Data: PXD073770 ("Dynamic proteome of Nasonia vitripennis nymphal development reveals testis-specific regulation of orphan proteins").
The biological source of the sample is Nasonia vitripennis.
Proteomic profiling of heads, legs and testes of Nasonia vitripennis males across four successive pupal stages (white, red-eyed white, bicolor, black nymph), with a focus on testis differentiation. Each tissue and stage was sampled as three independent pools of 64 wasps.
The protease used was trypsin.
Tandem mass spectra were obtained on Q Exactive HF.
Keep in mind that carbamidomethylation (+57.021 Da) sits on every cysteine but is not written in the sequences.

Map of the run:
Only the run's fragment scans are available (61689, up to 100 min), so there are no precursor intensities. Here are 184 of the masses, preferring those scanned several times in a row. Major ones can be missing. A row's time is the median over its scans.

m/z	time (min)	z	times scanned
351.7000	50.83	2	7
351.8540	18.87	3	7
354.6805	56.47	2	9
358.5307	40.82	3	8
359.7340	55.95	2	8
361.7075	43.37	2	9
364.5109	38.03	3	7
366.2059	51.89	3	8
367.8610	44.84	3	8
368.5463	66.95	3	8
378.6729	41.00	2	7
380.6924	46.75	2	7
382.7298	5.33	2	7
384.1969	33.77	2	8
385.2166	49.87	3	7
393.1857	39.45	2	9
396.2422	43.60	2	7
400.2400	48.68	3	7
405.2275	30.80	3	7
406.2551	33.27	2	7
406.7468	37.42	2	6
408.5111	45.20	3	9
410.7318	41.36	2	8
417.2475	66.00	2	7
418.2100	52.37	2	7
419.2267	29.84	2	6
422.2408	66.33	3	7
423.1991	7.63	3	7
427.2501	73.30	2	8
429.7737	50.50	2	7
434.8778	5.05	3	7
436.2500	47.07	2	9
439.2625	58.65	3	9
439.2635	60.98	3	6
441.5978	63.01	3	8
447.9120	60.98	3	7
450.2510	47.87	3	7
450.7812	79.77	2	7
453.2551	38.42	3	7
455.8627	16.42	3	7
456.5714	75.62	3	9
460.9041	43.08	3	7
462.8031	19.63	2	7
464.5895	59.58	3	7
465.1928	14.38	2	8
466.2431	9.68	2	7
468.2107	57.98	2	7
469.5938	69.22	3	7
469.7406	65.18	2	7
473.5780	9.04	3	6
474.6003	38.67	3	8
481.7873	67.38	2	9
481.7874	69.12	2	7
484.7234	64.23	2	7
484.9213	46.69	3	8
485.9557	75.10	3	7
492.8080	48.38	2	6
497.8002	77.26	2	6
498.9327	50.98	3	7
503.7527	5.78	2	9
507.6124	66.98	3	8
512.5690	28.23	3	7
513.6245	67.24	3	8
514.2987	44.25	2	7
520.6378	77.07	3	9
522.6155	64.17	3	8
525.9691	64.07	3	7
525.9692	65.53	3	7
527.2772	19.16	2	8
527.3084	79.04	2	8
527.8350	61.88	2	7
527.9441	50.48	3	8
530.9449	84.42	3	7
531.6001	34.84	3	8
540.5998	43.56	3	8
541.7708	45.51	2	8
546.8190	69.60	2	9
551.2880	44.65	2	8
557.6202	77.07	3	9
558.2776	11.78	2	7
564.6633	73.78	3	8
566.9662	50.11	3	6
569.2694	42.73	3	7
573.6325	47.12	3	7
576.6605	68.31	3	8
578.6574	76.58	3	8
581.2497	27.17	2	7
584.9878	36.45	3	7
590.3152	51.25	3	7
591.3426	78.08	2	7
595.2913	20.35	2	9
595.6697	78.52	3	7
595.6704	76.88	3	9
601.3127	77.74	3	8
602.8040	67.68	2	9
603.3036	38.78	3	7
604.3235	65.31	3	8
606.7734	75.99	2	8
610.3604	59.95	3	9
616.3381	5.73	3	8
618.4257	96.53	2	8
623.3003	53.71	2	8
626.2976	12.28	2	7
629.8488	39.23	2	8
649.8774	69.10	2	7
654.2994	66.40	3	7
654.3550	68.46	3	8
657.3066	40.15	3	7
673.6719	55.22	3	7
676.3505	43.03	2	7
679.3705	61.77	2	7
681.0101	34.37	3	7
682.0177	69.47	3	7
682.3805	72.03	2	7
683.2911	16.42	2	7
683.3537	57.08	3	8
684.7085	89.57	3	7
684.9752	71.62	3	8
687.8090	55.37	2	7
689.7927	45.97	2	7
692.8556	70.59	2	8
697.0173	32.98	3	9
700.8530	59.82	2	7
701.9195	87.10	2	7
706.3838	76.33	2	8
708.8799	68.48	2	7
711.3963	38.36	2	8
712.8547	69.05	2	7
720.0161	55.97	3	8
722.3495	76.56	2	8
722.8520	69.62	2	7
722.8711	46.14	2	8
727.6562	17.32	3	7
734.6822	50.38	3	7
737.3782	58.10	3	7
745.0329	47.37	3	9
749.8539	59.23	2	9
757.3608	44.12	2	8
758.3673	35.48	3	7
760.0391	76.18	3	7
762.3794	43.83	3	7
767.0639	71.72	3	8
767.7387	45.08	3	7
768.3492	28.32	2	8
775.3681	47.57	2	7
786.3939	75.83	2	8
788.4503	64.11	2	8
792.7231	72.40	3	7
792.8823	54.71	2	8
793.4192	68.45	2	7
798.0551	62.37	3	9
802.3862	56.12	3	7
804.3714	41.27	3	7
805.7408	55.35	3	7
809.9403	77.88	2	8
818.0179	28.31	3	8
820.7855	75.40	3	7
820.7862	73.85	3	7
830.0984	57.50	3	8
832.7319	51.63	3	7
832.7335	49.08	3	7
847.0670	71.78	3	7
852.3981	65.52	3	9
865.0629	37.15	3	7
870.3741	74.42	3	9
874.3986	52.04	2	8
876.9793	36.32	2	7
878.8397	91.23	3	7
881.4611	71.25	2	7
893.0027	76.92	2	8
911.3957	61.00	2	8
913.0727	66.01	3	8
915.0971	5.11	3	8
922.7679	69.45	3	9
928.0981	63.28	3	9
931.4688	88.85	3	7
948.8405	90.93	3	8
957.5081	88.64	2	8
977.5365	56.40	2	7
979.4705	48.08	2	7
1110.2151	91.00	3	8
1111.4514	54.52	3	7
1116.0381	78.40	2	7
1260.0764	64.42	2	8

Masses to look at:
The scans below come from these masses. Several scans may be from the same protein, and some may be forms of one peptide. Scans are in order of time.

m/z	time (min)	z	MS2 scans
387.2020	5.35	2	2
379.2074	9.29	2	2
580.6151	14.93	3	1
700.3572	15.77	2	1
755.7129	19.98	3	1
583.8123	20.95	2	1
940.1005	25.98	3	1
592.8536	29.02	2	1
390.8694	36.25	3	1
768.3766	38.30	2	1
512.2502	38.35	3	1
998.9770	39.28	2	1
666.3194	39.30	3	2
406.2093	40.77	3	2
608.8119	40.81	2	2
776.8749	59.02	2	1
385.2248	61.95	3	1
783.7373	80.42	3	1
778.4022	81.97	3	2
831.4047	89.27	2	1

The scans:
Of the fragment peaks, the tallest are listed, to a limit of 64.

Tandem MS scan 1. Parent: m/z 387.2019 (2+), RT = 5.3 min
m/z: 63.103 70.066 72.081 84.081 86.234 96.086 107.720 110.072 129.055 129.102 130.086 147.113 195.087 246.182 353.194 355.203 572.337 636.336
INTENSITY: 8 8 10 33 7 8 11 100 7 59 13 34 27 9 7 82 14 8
Fragment matches:
147.113  y1
246.182  y2
636.336  y6
195.087  b2
129.102  y1-H2O
130.086  y1-NH3
572.337  y6-CH4SO
355.203  parent-CH4SO++
72.081  immonium V
84.081  immonium K-NH3
110.072  immonium H
Peptide call: HGSVM[Oxidation]VK (very strong)
Protein: Methanethiol oxidase (A0A7M7TE00)

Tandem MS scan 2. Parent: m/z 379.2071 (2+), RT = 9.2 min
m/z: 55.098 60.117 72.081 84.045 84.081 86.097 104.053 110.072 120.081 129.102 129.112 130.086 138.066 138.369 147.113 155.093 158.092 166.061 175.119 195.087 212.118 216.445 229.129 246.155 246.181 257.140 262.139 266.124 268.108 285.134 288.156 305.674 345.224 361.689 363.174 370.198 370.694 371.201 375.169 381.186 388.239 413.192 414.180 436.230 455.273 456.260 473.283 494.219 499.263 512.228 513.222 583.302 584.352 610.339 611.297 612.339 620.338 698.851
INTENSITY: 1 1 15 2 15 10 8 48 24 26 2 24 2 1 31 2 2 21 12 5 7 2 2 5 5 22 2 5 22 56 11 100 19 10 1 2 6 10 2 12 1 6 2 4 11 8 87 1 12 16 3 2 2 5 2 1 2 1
Compared with scan 1, this peptide measures about 15.99 Da lighter. Shared peaks include scan 1's b2, y1 and y2. Shifted by that mass: scan 1's y6 to 620.338.
Fragment matches:
147.113  y1
246.181  y2
620.338  y6
195.087  b2
381.186  b4
512.228  b5
611.297  b6
129.102  y1-H2O
130.086  y1-NH3
363.174  b4-H2O
494.219  b5-H2O
583.302  a6
370.198  parent-H2O++
370.694  parent-NH3++
375.169  int(GSVM)
72.081  immonium V
84.081  immonium K-NH3
104.053  immonium M
110.072  immonium H
Peptide call: HGSVMVK (strong)
Protein: Methanethiol oxidase (A0A7M7TE00)

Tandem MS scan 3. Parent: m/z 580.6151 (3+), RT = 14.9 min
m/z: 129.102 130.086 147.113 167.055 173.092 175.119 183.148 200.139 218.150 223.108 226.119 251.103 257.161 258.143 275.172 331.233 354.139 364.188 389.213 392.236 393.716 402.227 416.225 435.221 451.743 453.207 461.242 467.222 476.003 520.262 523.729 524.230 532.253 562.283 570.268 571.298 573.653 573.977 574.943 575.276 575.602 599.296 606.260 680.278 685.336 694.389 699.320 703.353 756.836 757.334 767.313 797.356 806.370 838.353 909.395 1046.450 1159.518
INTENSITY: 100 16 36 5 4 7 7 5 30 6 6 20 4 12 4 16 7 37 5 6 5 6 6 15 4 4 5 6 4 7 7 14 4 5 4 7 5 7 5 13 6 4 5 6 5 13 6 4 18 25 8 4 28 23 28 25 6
Fragment matches:
147.113  y1
275.172  y2
389.213  y3
520.262  y4
680.278  y5
767.313  y6
838.353  y7
909.395  y8
1046.450  y9
523.729  y9++
1159.518  y10
699.320  y12++
756.836  y13++
806.370  y14++
694.389  b6
416.225  b7++
451.743  b8++
797.356  b14++
129.102  y1-H2O
130.086  y1-NH3
257.161  y2-H2O
258.143  y2-NH3
574.943  parent-NH3+++
354.139  int(DTH)
453.207  int(VDTH)
467.222  int(DTHI)
757.334  y13++ isotope
Peptide call: KVDTHIHAASCMNQK (very strong)
Protein: AMP deaminase (A0A7M7QWM6)

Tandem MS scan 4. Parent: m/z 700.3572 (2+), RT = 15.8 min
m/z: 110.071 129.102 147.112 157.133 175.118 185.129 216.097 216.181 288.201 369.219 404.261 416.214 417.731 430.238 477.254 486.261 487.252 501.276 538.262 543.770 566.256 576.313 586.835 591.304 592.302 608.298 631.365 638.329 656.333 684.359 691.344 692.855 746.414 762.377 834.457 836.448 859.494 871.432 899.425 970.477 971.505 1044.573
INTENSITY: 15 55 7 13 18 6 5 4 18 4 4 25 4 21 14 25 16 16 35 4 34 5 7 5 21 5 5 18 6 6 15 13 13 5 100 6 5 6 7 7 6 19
Fragment matches:
175.118  y1
430.238  y4
501.276  y5
638.329  y6
834.457  y8
417.731  y8++
971.505  y9
486.261  y9++
543.770  y10++
608.298  y11++
185.129  b2
566.256  b5
762.377  b7
899.425  b8
970.477  b9
477.254  y9-H2O++
656.333  y12-NH3++
157.133  a2
538.262  a5
691.344  parent-H2O++
110.071  immonium H
Peptide call: AIEDHPVHAPASR (very strong)
Protein: AMP deaminase (A0A7M7QWM6)

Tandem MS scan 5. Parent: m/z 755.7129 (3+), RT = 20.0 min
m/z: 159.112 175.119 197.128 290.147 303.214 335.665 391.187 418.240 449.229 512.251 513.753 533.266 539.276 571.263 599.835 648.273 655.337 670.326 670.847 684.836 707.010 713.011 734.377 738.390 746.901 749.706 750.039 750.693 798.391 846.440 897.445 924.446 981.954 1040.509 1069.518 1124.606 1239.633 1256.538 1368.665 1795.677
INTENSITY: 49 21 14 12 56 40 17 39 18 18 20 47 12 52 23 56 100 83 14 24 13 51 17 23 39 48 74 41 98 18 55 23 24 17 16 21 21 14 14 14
Fragment matches:
303.214  y2
418.240  y3
533.266  y4
670.326  y5
335.665  y5++
798.391  y6
897.445  y7
449.229  y7++
513.753  y8++
571.263  y9++
1256.538  y10
655.337  y16+++
1124.606  b10
1239.633  b11
1368.665  b12
684.836  b12++
734.377  b13++
924.446  b16++
981.954  b17++
391.187  y6-NH3++
159.112  a2
749.706  parent-H2O+++
750.039  parent-NH3+++
197.128  int(PV)
Peptide call: SVDKRPVNLDDEVQHDDRK (very strong)
Protein: AMP deaminase (A0A7M7QWM6)

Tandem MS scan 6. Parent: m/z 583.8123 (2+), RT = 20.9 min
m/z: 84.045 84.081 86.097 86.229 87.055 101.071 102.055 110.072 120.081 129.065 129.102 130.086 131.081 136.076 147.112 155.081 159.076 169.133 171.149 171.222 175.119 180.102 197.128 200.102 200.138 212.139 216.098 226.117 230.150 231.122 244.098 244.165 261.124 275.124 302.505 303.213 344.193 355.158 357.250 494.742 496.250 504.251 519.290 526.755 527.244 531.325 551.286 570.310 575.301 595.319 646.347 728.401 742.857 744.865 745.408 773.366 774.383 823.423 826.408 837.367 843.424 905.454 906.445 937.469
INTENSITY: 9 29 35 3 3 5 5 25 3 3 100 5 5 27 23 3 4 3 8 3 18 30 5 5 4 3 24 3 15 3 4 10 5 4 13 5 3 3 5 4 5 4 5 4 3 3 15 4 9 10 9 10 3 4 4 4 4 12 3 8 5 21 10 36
Fragment matches:
175.119  y1
496.250  y4
595.319  y5
823.423  y7
937.469  y8
230.150  b2
344.193  b3
212.139  b2-H2O
575.301  parent-NH3++
84.045  immonium E-H2O
84.081  immonium K-NH3
87.055  immonium N
102.055  immonium E
120.081  immonium F
Peptide call: TKNEVVFSSR (very strong)
Protein: U5 small nuclear ribonucleoprotein 40 kDa protein (A0A7M7QIF5)

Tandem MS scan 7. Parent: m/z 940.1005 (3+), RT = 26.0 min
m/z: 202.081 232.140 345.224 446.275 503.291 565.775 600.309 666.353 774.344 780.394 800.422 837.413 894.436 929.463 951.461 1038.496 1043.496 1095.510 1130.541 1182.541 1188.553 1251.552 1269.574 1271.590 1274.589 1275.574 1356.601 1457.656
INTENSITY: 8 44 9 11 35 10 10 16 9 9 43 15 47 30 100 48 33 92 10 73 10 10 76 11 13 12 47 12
Fragment matches:
232.140  y2
345.224  y3
446.275  y4
503.291  y5
666.353  y6
780.394  y7
837.413  y8
894.436  y9
951.461  y10
1038.496  y11
1095.510  y12
1182.541  y13
1269.574  y14
1356.601  y15
1457.656  y16
600.309  b5
800.422  b7
929.463  b8
1043.496  b9
1130.541  b10
565.775  b10++
1274.589  b12
1251.552  y14-H2O
202.081  int(NS)
Peptide call: KQQSQSIENSGSSTSSSGSGGGNYGTLGR (very strong)
Protein: WH1 domain-containing protein (A0A7M7QT79)

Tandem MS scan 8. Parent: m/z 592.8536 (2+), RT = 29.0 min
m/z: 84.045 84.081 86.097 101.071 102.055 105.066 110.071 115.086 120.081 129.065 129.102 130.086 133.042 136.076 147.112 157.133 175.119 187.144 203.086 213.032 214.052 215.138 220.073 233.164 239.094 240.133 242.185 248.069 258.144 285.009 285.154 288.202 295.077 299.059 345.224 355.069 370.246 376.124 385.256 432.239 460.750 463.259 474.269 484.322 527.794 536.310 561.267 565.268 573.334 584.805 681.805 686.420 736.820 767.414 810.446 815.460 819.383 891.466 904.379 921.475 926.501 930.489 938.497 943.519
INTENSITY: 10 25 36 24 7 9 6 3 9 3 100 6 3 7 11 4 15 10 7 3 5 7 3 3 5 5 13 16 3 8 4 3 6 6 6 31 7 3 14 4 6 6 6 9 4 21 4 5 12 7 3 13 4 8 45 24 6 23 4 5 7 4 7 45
Fragment matches:
175.119  y1
345.224  y3
474.269  y4
573.334  y5
686.420  y6
815.460  y7
943.519  y8
536.310  y9++
242.185  b2
370.246  b3
926.501  y8-NH3
463.259  y8-H2O++
527.794  y9-NH3++
84.045  immonium E-H2O
84.081  immonium K-NH3
86.097  immonium L/I
101.071  immonium Q
102.055  immonium E
Peptide call: IKQEIVEAVR (very strong)
Protein: WH1 domain-containing protein (A0A7M7QT79)
Apparently also in the isolation window: SCQPNDVPLR, 2+, precursor 593.29. Ions: b2 248.069, y2 288.202, y3 385.256, y4 484.322, y7 810.446, y8 938.497

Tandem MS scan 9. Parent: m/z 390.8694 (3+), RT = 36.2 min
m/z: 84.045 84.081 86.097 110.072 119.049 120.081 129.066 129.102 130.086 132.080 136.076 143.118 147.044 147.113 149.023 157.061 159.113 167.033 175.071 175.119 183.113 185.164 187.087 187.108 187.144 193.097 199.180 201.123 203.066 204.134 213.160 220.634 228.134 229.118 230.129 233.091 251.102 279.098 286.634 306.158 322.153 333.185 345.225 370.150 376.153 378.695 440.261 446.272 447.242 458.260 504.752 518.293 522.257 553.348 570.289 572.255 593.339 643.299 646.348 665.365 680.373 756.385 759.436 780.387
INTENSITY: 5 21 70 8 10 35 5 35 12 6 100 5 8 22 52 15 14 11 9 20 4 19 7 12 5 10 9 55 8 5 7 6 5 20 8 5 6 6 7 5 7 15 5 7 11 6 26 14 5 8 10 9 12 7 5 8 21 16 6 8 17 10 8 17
Fragment matches:
175.119  y1
306.158  y2
572.255  y4
286.634  y4++
643.299  y5
322.153  y5++
756.385  y6
378.695  y6++
203.066  b2
175.071  a2
84.045  immonium E-H2O
86.097  immonium L/I
110.072  immonium H
Peptide call: SDVLLAHEMR (very strong)
Protein: Methanethiol oxidase (A0A7M7TE00)
Apparently also in the isolation window: VSFTVAR, 2+, precursor 390.22. Ions: b2 187.108, y3 345.225, y4 446.272, y5 593.339, y6 680.373

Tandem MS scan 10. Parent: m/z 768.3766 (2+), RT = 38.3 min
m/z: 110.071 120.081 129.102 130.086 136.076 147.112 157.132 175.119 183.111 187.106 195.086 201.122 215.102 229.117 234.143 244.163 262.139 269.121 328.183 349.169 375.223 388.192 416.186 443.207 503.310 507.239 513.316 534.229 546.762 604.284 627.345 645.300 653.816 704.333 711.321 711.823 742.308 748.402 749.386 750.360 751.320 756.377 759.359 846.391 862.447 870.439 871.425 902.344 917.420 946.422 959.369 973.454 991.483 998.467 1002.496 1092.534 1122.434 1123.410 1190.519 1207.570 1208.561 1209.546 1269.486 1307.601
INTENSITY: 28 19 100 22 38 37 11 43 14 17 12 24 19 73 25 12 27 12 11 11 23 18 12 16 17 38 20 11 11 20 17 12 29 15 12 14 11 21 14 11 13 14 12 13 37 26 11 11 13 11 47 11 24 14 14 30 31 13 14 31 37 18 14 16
Fragment matches:
147.112  y1
262.139  y2
375.223  y3
503.310  y4
748.402  y7
862.447  y8
991.483  y9
1092.534  y10
546.762  y10++
1207.570  y11
604.284  y11++
653.816  y12++
711.321  y13++
229.117  b2
328.183  b3
443.207  b4
129.102  y1-H2O
130.086  y1-NH3
1190.519  y11-NH3
645.300  y12-NH3++
201.122  a2
759.359  parent-NH3++
711.823  y13++ isotope
Peptide call: LDVDTENGGMKLDK isolated at M+1 (very strong)
Protein: Methanethiol oxidase (A0A7M7TE00)

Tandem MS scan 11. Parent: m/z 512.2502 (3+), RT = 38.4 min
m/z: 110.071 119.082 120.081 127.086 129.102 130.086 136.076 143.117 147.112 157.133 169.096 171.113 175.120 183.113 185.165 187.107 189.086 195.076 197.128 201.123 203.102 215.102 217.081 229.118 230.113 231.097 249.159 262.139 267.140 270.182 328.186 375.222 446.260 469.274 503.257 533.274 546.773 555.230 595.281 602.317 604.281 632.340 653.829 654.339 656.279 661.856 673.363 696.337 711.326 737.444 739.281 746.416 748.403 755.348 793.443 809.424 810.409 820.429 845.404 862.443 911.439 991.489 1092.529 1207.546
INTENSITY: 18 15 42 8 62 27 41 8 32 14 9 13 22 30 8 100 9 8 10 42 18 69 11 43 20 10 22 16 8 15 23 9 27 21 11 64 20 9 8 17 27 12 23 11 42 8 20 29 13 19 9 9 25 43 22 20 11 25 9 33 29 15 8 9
Fragment matches:
147.112  y1
262.139  y2
375.222  y3
748.403  y7
862.443  y8
991.489  y9
1092.529  y10
546.773  y10++
1207.546  y11
604.281  y11++
653.829  y12++
711.326  y13++
229.118  b2
328.186  b3
129.102  y1-H2O
130.086  y1-NH3
673.363  y6-H2O
845.404  y8-NH3
595.281  y11-H2O++
201.123  a2
Peptide call: LDVDTENGGMKLDK (very strong)
Protein: Methanethiol oxidase (A0A7M7TE00)
Apparently also in the isolation window: IGVVTCYGR, 2+, precursor 512.76. Ions: b2 171.113, y1 175.120, b3 270.182, y4 555.230, y5 656.279, y6 755.348, y8 911.439

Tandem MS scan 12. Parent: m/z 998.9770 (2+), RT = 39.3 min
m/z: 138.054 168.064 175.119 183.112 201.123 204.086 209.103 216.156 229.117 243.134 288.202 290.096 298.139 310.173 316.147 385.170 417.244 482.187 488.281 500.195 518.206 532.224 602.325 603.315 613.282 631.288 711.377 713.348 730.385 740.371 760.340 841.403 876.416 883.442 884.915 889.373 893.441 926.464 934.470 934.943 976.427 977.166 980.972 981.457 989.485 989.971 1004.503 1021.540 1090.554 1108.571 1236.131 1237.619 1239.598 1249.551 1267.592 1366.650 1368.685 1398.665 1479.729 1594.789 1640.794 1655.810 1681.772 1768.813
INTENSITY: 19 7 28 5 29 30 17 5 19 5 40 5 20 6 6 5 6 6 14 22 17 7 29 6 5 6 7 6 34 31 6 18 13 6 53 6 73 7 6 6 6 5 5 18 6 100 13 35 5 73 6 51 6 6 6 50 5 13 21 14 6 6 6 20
Fragment matches:
175.119  y1
288.202  y2
417.244  y3
488.281  y4
602.325  y5
730.385  y6
893.441  y7
1021.540  y8
1108.571  y9
1237.619  y10
1366.650  y11
1479.729  y12
740.371  y12++
1594.789  y13
1681.772  y14
841.403  y14++
1768.813  y15
884.915  y15++
934.470  y16++
229.117  b2
316.147  b3
518.206  b5
631.288  b6
760.340  b7
889.373  b8
976.427  b9
1267.592  b11
713.348  y6-NH3
876.416  y7-NH3
1004.503  y8-NH3
1090.554  y9-H2O
298.139  b3-H2O
385.170  b4-H2O
500.195  b5-H2O
613.282  b6-H2O
1249.551  b11-H2O
201.123  a2
989.971  parent-H2O++
243.134  int(LE)
290.096  int(SSD)
Peptide call: EVSSDLEESKYQNAELR (very strong)
Protein: AMP deaminase (A0A7M7QWM6)

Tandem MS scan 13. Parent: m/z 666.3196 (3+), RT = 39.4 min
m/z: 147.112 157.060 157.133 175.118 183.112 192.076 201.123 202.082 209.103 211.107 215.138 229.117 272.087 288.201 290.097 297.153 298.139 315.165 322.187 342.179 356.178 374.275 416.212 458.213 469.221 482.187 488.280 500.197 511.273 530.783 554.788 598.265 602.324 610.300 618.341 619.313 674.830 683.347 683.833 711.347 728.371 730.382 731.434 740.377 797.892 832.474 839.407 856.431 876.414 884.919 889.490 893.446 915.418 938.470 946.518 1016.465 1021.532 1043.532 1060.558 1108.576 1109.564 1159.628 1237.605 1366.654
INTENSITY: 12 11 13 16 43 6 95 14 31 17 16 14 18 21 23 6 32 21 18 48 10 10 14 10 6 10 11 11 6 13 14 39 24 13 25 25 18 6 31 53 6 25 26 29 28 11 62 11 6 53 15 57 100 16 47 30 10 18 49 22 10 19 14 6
The same neutral mass as scan 12, at another charge and at about the same time. Recurring here: scan 12's y6, y7, y8, y9, y10, y11, y12++ and y15++.
Fragment matches:
175.118  y1
288.201  y2
488.280  y4
602.324  y5
730.382  y6
893.446  y7
1021.532  y8
511.273  y8++
1108.576  y9
554.788  y9++
1237.605  y10
619.313  y10++
1366.654  y11
683.833  y11++
740.377  y12++
797.892  y13++
884.919  y15++
229.117  b2
876.414  y7-NH3
610.300  y10-H2O++
674.830  y11-H2O++
211.107  b2-H2O
298.139  b3-H2O
500.197  b5-H2O
201.123  a2
272.087  int(SSD-H2O)
290.097  int(SSD)
Peptide call: EVSSDLEESKYQNAELR (very strong)
Protein: AMP deaminase (A0A7M7QWM6)
Apparently also in the isolation window: AHIM[Oxidation]EIQVNGGTIEDKVK, 3+, precursor 666.68. Ions: y1 147.112, b2 209.103, b3 322.187, y3 374.275, b4 469.221, b5 598.265, y5 618.341, b6 711.347, y7 832.474, b7 839.407, y8 889.490, b8 938.470, y9 946.518, y10 1060.558, y11 1159.628

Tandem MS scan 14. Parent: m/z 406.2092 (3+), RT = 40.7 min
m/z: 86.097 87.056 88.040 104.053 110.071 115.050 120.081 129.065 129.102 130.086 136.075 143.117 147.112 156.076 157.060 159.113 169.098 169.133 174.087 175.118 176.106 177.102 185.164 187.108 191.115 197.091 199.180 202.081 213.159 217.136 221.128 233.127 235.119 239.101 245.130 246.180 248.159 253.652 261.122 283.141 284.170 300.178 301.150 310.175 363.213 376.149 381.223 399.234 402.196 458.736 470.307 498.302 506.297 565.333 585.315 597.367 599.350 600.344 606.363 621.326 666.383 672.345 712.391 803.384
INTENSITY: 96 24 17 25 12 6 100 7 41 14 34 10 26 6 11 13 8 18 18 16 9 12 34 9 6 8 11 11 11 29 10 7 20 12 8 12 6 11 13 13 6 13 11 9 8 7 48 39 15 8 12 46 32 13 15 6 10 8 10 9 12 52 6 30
Fragment matches:
147.112  y1
284.170  y2
381.223  y3
191.115  y3++
585.315  y5
672.345  y6
803.384  y7
402.196  y7++
458.736  y8++
202.081  b2
301.150  b3
129.102  y1-H2O
130.086  y1-NH3
363.213  y3-H2O
283.141  b3-H2O
87.056  a1
174.087  a2
159.113  int(SV-CO)
169.098  int(SV-H2O)
185.164  int(VI-CO)
187.108  int(SV)
213.159  int(VI)
217.136  int(IM-CO)
235.119  int(PH)
245.130  int(IM)
86.097  immonium L/I
104.053  immonium M
110.071  immonium H
120.081  immonium F
Peptide call: NSVIMSGFPHK (very strong)
Protein: AMP deaminase (A0A7M7QWM6)

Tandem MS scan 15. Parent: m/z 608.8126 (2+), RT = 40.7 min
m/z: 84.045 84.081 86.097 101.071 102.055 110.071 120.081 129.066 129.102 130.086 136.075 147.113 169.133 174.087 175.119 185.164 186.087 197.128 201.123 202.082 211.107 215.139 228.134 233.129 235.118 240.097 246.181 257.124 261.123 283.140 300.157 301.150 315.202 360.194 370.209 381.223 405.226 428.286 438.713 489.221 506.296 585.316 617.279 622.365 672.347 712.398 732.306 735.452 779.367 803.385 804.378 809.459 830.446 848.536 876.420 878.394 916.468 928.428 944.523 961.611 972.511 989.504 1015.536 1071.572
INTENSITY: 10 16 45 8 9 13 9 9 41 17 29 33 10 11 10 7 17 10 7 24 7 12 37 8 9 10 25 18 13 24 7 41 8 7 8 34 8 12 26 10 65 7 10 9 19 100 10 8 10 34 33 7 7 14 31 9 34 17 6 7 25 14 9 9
The same neutral mass as scan 14, at another charge and at about the same time. Shared peaks include that scan's b2, b3, y1, y3, y5, y6 and y7.
Fragment matches:
147.113  y1
381.223  y3
585.316  y5
672.347  y6
803.385  y7
916.468  y8
1015.536  y9
202.082  b2
301.150  b3
129.102  y1-H2O
130.086  y1-NH3
283.140  b3-H2O
174.087  a2
84.081  immonium K-NH3
86.097  immonium L/I
110.071  immonium H
120.081  immonium F
Peptide call: NSVIMSGFPHK (very strong)
Protein: AMP deaminase (A0A7M7QWM6)

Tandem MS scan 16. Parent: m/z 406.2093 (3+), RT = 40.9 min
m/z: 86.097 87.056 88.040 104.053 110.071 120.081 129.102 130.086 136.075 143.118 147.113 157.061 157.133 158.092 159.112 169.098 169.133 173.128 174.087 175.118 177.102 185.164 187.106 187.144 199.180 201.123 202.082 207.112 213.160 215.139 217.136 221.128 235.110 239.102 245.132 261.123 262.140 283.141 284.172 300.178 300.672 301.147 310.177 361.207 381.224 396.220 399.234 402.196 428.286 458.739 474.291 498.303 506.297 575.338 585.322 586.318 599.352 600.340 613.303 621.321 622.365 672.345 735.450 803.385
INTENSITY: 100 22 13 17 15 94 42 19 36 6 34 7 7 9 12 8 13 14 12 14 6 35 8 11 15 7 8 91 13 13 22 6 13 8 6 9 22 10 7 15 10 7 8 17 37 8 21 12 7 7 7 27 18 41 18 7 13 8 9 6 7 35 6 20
The same precursor as scan 14 and at about the same time. The peaks in common include that scan's b3, y1, y2, y3, y6, y7, y7++ and y8++.
Fragment matches:
147.113  y1
284.172  y2
381.224  y3
672.345  y6
803.385  y7
402.196  y7++
458.739  y8++
202.082  b2
301.147  b3
129.102  y1-H2O
130.086  y1-NH3
283.141  b3-H2O
396.220  b4-H2O
87.056  a1
174.087  a2
159.112  int(SV-CO)
169.098  int(SV-H2O)
185.164  int(VI-CO)
187.106  int(SV)
213.160  int(VI)
217.136  int(IM-CO)
245.132  int(IM)
86.097  immonium L/I
104.053  immonium M
110.071  immonium H
120.081  immonium F
Peptide call: NSVIMSGFPHK (very strong)
Protein: AMP deaminase (A0A7M7QWM6)

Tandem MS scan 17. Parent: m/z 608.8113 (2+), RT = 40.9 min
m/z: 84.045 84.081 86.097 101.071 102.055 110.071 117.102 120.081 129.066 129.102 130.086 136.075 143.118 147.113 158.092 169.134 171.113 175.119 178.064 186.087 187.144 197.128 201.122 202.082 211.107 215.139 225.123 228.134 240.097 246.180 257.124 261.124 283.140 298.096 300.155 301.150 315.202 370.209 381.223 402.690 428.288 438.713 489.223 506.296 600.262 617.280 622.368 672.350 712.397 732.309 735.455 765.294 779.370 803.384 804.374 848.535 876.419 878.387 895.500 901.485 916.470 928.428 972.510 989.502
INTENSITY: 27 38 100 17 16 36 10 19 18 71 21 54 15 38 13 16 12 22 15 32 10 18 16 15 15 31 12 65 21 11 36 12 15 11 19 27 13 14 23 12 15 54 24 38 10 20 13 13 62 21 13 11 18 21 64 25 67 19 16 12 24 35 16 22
Same neutral mass as scan 16, at another charge and at about the same time. Shared peaks include that scan's b2, b3, y1, y3, y6 and y7.
Fragment matches:
147.113  y1
381.223  y3
672.350  y6
803.384  y7
916.470  y8
202.082  b2
301.150  b3
129.102  y1-H2O
130.086  y1-NH3
283.140  b3-H2O
84.081  immonium K-NH3
86.097  immonium L/I
110.071  immonium H
120.081  immonium F
Peptide call: NSVIMSGFPHK (very strong)
Protein: AMP deaminase (A0A7M7QWM6)

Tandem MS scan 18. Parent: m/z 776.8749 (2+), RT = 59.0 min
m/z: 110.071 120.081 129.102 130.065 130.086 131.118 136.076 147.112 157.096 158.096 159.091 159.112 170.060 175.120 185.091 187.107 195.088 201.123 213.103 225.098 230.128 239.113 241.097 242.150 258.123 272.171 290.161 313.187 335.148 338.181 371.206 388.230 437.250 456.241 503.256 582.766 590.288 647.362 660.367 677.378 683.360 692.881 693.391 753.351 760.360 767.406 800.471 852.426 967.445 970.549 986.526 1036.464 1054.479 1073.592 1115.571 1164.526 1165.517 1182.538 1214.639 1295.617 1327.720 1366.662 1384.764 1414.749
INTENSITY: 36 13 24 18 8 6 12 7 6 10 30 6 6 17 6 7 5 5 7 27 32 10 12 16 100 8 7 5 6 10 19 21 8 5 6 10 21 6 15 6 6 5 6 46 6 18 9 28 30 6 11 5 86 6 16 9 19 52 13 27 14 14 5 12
Fragment matches:
175.120  y1
388.230  y3
503.256  y4
590.288  y5
753.351  y6
852.426  y7
967.445  y8
1054.479  y9
1182.538  y10
1295.617  y11
1366.662  y12
258.123  b2
371.206  b3
1165.517  b10
1036.464  y9-H2O
1164.526  y10-H2O
582.766  y10-H2O++
230.128  a2
242.150  int(IQ)
313.187  int(AIQ)
136.076  immonium Y
159.091  immonium W
Peptide call: WAIQSDVYSDNVR (very strong)
Protein: AMP deaminase (A0A7M7QWM6)
Apparently also in the isolation window: HSLVEADINVLGER, 2+, precursor 776.41. Ions: b2 225.098, b3 338.181, b4 437.250, y9 986.526, y10 1115.571, y11 1214.639, y12 1327.720, y13 1414.749

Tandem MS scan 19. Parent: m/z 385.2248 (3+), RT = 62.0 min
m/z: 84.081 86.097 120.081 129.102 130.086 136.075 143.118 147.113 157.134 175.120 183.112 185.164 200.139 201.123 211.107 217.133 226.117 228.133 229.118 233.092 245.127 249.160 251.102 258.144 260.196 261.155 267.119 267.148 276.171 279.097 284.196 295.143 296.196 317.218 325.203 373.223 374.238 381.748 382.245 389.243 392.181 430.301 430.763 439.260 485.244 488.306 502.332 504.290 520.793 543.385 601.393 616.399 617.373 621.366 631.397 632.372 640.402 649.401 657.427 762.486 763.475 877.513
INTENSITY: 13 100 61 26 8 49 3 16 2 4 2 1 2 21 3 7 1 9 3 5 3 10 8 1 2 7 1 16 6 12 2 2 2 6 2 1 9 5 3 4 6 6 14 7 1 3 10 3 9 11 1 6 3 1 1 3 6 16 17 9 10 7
Fragment matches:
147.113  y1
261.155  y2
374.238  y3
502.332  y4
649.401  y5
325.203  y5++
762.486  y6
381.748  y6++
877.513  y7
439.260  y7++
520.793  y8++
392.181  b3
129.102  y1-H2O
130.086  y1-NH3
632.372  y5-NH3
249.160  a2
201.123  int(DI-CO)
229.118  int(DI)
251.102  int(YD-CO)
276.171  int(FK)
279.097  int(YD)
84.081  immonium K-NH3
86.097  immonium L/I
120.081  immonium F
136.075  immonium Y
Peptide call: LYDIFKLNK (very strong)
Protein: AMP deaminase (A0A7M7QWM6)
Apparently also in the isolation window: INILGLK, 2+, precursor 385.76. Ions: b2 228.133, y2 260.196, y3 317.218, y4 430.301, y5 543.385, y6 657.427

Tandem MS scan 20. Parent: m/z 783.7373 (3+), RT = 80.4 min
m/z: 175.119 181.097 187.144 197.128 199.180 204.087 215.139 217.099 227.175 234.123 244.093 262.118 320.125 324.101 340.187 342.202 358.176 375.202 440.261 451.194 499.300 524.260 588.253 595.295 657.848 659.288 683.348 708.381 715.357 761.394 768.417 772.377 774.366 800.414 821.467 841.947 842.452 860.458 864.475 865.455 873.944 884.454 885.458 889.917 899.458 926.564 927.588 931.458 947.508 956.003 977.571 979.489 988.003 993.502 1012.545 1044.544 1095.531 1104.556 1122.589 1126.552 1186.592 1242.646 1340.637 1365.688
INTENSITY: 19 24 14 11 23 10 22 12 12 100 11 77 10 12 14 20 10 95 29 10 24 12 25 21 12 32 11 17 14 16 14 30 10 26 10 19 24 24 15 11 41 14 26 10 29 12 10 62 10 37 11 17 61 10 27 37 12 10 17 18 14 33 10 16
Fragment matches:
175.119  y1
451.194  y3
588.253  y4
659.288  y5
772.377  y6
885.458  y7
1186.592  y10
657.848  y11++
715.357  y12++
800.414  y14++
873.944  y15++
931.458  y16++
988.003  y17++
1044.544  y18++
262.118  b2
375.202  b3
1365.688  b12
683.348  b12++
217.099  y3-H2O++
524.260  y4-CH4SO
595.295  y5-CH4SO
708.381  y6-CH4SO
821.467  y7-CH4SO
1122.589  y10-CH4SO
768.417  y14-CH4SO++
841.947  y15-CH4SO++
899.458  y16-CH4SO++
956.003  y17-CH4SO++
979.489  y17-NH3++
1012.545  y18-CH4SO++
358.176  b3-NH3
234.123  a2
199.180  int(LI-CO)
227.175  int(LI)
320.125  int(DFG)
342.202  int(LID)
842.452  y15-CH4SO++ isotope
Peptide call: NFLIDFGIDKSDVLLAHEM[Oxidation]R (very strong)
Protein: Methanethiol oxidase (A0A7M7TE00)
Apparently also in the isolation window: YCPDGLVFDPLNR, 2+, precursor 783.37. Ions: b2 324.101, y4 499.300, y6 761.394, y7 860.458, y11 1242.646

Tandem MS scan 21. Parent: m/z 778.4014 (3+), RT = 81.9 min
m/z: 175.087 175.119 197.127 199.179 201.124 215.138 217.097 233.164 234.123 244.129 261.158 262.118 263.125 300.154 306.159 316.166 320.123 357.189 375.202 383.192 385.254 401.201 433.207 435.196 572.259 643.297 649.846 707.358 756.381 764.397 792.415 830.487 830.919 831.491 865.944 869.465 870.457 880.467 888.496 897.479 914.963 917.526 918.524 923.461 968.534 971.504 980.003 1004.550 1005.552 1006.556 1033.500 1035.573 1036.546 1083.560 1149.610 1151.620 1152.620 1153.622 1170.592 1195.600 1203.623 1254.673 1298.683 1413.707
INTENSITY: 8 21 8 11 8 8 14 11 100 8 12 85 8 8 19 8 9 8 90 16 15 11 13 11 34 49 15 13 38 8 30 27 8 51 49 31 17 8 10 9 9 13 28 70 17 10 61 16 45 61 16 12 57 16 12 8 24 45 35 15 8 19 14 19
Compared with scan 20, this peptide measures about 16.01 Da lighter. The peaks in common include that scan's b2, b3 and y1. Shifted by that mass, divided by the ion's charge: that scan's y4 to 572.259, y6 to 756.381, y7 to 869.465, y10 to 1170.592, y11++ to 649.846.
Fragment matches:
175.119  y1
306.159  y2
572.259  y4
643.297  y5
756.381  y6
869.465  y7
968.534  y8
1083.560  y9
1170.592  y10
1298.683  y11
649.846  y11++
1413.707  y12
707.358  y12++
792.415  y14++
865.944  y15++
923.461  y16++
980.003  y17++
1036.546  y18++
262.118  b2
375.202  b3
357.189  b3-H2O
234.123  a2
233.164  int(FL-CO)
244.129  int(DK)
261.158  int(FL)
320.123  int(DFG)
433.207  int(IDFG)
Peptide call: NFLIDFGIDKSDVLLAHEMR (very strong)
Protein: Methanethiol oxidase (A0A7M7TE00)

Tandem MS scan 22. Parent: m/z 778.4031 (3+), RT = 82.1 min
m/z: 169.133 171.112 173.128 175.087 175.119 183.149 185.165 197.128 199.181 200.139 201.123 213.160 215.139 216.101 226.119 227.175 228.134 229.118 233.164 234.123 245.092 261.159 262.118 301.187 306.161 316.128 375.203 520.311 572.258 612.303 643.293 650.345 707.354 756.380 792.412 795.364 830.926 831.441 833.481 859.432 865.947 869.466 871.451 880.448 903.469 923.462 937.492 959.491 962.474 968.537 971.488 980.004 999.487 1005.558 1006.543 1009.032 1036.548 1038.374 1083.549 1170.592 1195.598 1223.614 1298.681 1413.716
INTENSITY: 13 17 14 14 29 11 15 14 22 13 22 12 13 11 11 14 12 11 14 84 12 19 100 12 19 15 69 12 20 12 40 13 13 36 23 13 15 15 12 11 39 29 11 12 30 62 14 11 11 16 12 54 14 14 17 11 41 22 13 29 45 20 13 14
Same precursor as scan 21 and at about the same time. Shared peaks include that scan's y11, y12, y12++, y14++, y15++, y16++, y17++ and y18++.
Fragment matches:
175.119  y1
306.161  y2
572.258  y4
643.293  y5
756.380  y6
869.466  y7
968.537  y8
1083.549  y9
1170.592  y10
1298.681  y11
1413.716  y12
707.354  y12++
792.412  y14++
865.947  y15++
923.462  y16++
980.004  y17++
1036.548  y18++
262.118  b2
375.203  b3
971.488  y17-NH3++
245.092  b2-NH3
903.469  b8-NH3
234.123  a2
171.112  int(GI)
185.165  int(VL-CO)
199.181  int(LI-CO)
201.123  int(ID-CO)
213.160  int(VL)
227.175  int(LI)
229.118  int(ID)
233.164  int(FL-CO)
261.159  int(FL)
Peptide call: NFLIDFGIDKSDVLLAHEMR (very strong)
Protein: Methanethiol oxidase (A0A7M7TE00)

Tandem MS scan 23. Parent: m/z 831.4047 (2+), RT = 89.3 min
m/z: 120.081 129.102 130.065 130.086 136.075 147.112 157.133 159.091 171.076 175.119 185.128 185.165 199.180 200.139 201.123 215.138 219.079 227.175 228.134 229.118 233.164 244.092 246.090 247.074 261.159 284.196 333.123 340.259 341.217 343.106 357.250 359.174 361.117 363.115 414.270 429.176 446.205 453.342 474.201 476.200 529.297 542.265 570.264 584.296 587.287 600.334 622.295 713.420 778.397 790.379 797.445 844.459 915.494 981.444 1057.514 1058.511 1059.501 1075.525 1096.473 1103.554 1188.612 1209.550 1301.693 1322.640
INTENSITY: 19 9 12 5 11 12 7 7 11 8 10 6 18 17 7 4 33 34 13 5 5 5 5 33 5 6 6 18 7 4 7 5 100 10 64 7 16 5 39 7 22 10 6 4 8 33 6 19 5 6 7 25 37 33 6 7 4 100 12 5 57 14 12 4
Fragment matches:
147.112  y1
357.250  y3
414.270  y4
529.297  y5
600.334  y6
713.420  y7
844.459  y8
915.494  y9
1075.525  y10
1188.612  y11
1301.693  y12
247.074  b2
361.117  b3
474.201  b4
587.287  b5
129.102  y1-H2O
130.086  y1-NH3
1057.514  y10-H2O
343.106  b3-H2O
570.264  b5-NH3
219.079  a2
333.123  a3
446.205  a4
157.133  int(IA-CO)
185.128  int(IA)
200.139  int(NL-CO)
228.134  int(NL)
244.092  int(ADG)
246.090  int(MN)
341.217  int(NLL)
359.174  int(MNL)
363.115  int(CAM)
476.200  int(LCAM)
1058.511  y10-H2O isotope
Peptide call: DMNLLCAMIADGPLK (very strong)
Protein: AMP deaminase (A0A7M7QWM6)
Apparently also in the isolation window: LLLILDPFDCSSLR, 2+, precursor 831.45. Ions: y1 175.119, b2 227.175, b3 340.259, b4 453.342, y5 622.295, y8 981.444, y9 1096.473, y10 1209.550, y11 1322.640

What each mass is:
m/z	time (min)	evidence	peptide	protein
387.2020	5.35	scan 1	HGSVM[Oxidation]VK	Methanethiol oxidase (A0A7M7TE00)
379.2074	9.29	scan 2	HGSVMVK	Methanethiol oxidase (A0A7M7TE00)
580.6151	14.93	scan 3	KVDTHIHAASCMNQK	AMP deaminase (A0A7M7QWM6)
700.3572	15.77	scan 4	AIEDHPVHAPASR	AMP deaminase (A0A7M7QWM6)
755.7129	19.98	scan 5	SVDKRPVNLDDEVQHDDRK	AMP deaminase (A0A7M7QWM6)
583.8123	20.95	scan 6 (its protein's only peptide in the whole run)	TKNEVVFSSR	U5 small nuclear ribonucleoprotein 40 kDa protein (A0A7M7QIF5) (rests on one peptide)
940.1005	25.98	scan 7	KQQSQSIENSGSSTSSSGSGGGNYGTLGR	WH1 domain-containing protein (A0A7M7QT79)
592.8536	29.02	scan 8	IKQEIVEAVR	WH1 domain-containing protein (A0A7M7QT79)
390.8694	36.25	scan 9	SDVLLAHEMR	Methanethiol oxidase (A0A7M7TE00)
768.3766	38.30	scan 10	LDVDTENGGMKLDK isolated at M+1	Methanethiol oxidase (A0A7M7TE00)
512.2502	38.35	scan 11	LDVDTENGGMKLDK	Methanethiol oxidase (A0A7M7TE00)
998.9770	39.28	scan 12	EVSSDLEESKYQNAELR	AMP deaminase (A0A7M7QWM6)
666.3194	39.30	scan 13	EVSSDLEESKYQNAELR	AMP deaminase (A0A7M7QWM6)
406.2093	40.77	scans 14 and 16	NSVIMSGFPHK	AMP deaminase (A0A7M7QWM6)
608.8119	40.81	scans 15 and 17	NSVIMSGFPHK	AMP deaminase (A0A7M7QWM6)
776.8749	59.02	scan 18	WAIQSDVYSDNVR	AMP deaminase (A0A7M7QWM6)
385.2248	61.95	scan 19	LYDIFKLNK	AMP deaminase (A0A7M7QWM6)
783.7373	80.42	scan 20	NFLIDFGIDKSDVLLAHEM[Oxidation]R	Methanethiol oxidase (A0A7M7TE00)
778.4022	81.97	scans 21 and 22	NFLIDFGIDKSDVLLAHEMR	Methanethiol oxidase (A0A7M7TE00)
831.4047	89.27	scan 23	DMNLLCAMIADGPLK	AMP deaminase (A0A7M7QWM6)

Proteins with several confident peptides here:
- Scans 1, 2, 9, 10, 11, 20, 21 and 22: 4 peptides of Methanethiol oxidase (A0A7M7TE00). These scans cover residues 423-463 of its 481 residues.
- Scans 3, 4, 5, 12, 13, 14, 15, 16, 17, 18, 19 and 23: 8 peptides of AMP deaminase (A0A7M7QWM6). These scans cover residues 191-222, 273-287, 329-343, 440-456, 473-485, 493-501 and 716-726 of its 780 residues.
- Scans 7 and 8: 2 peptides of WH1 domain-containing protein (A0A7M7QT79). These scans cover residues 552-580 and 705-714 of its 720 residues.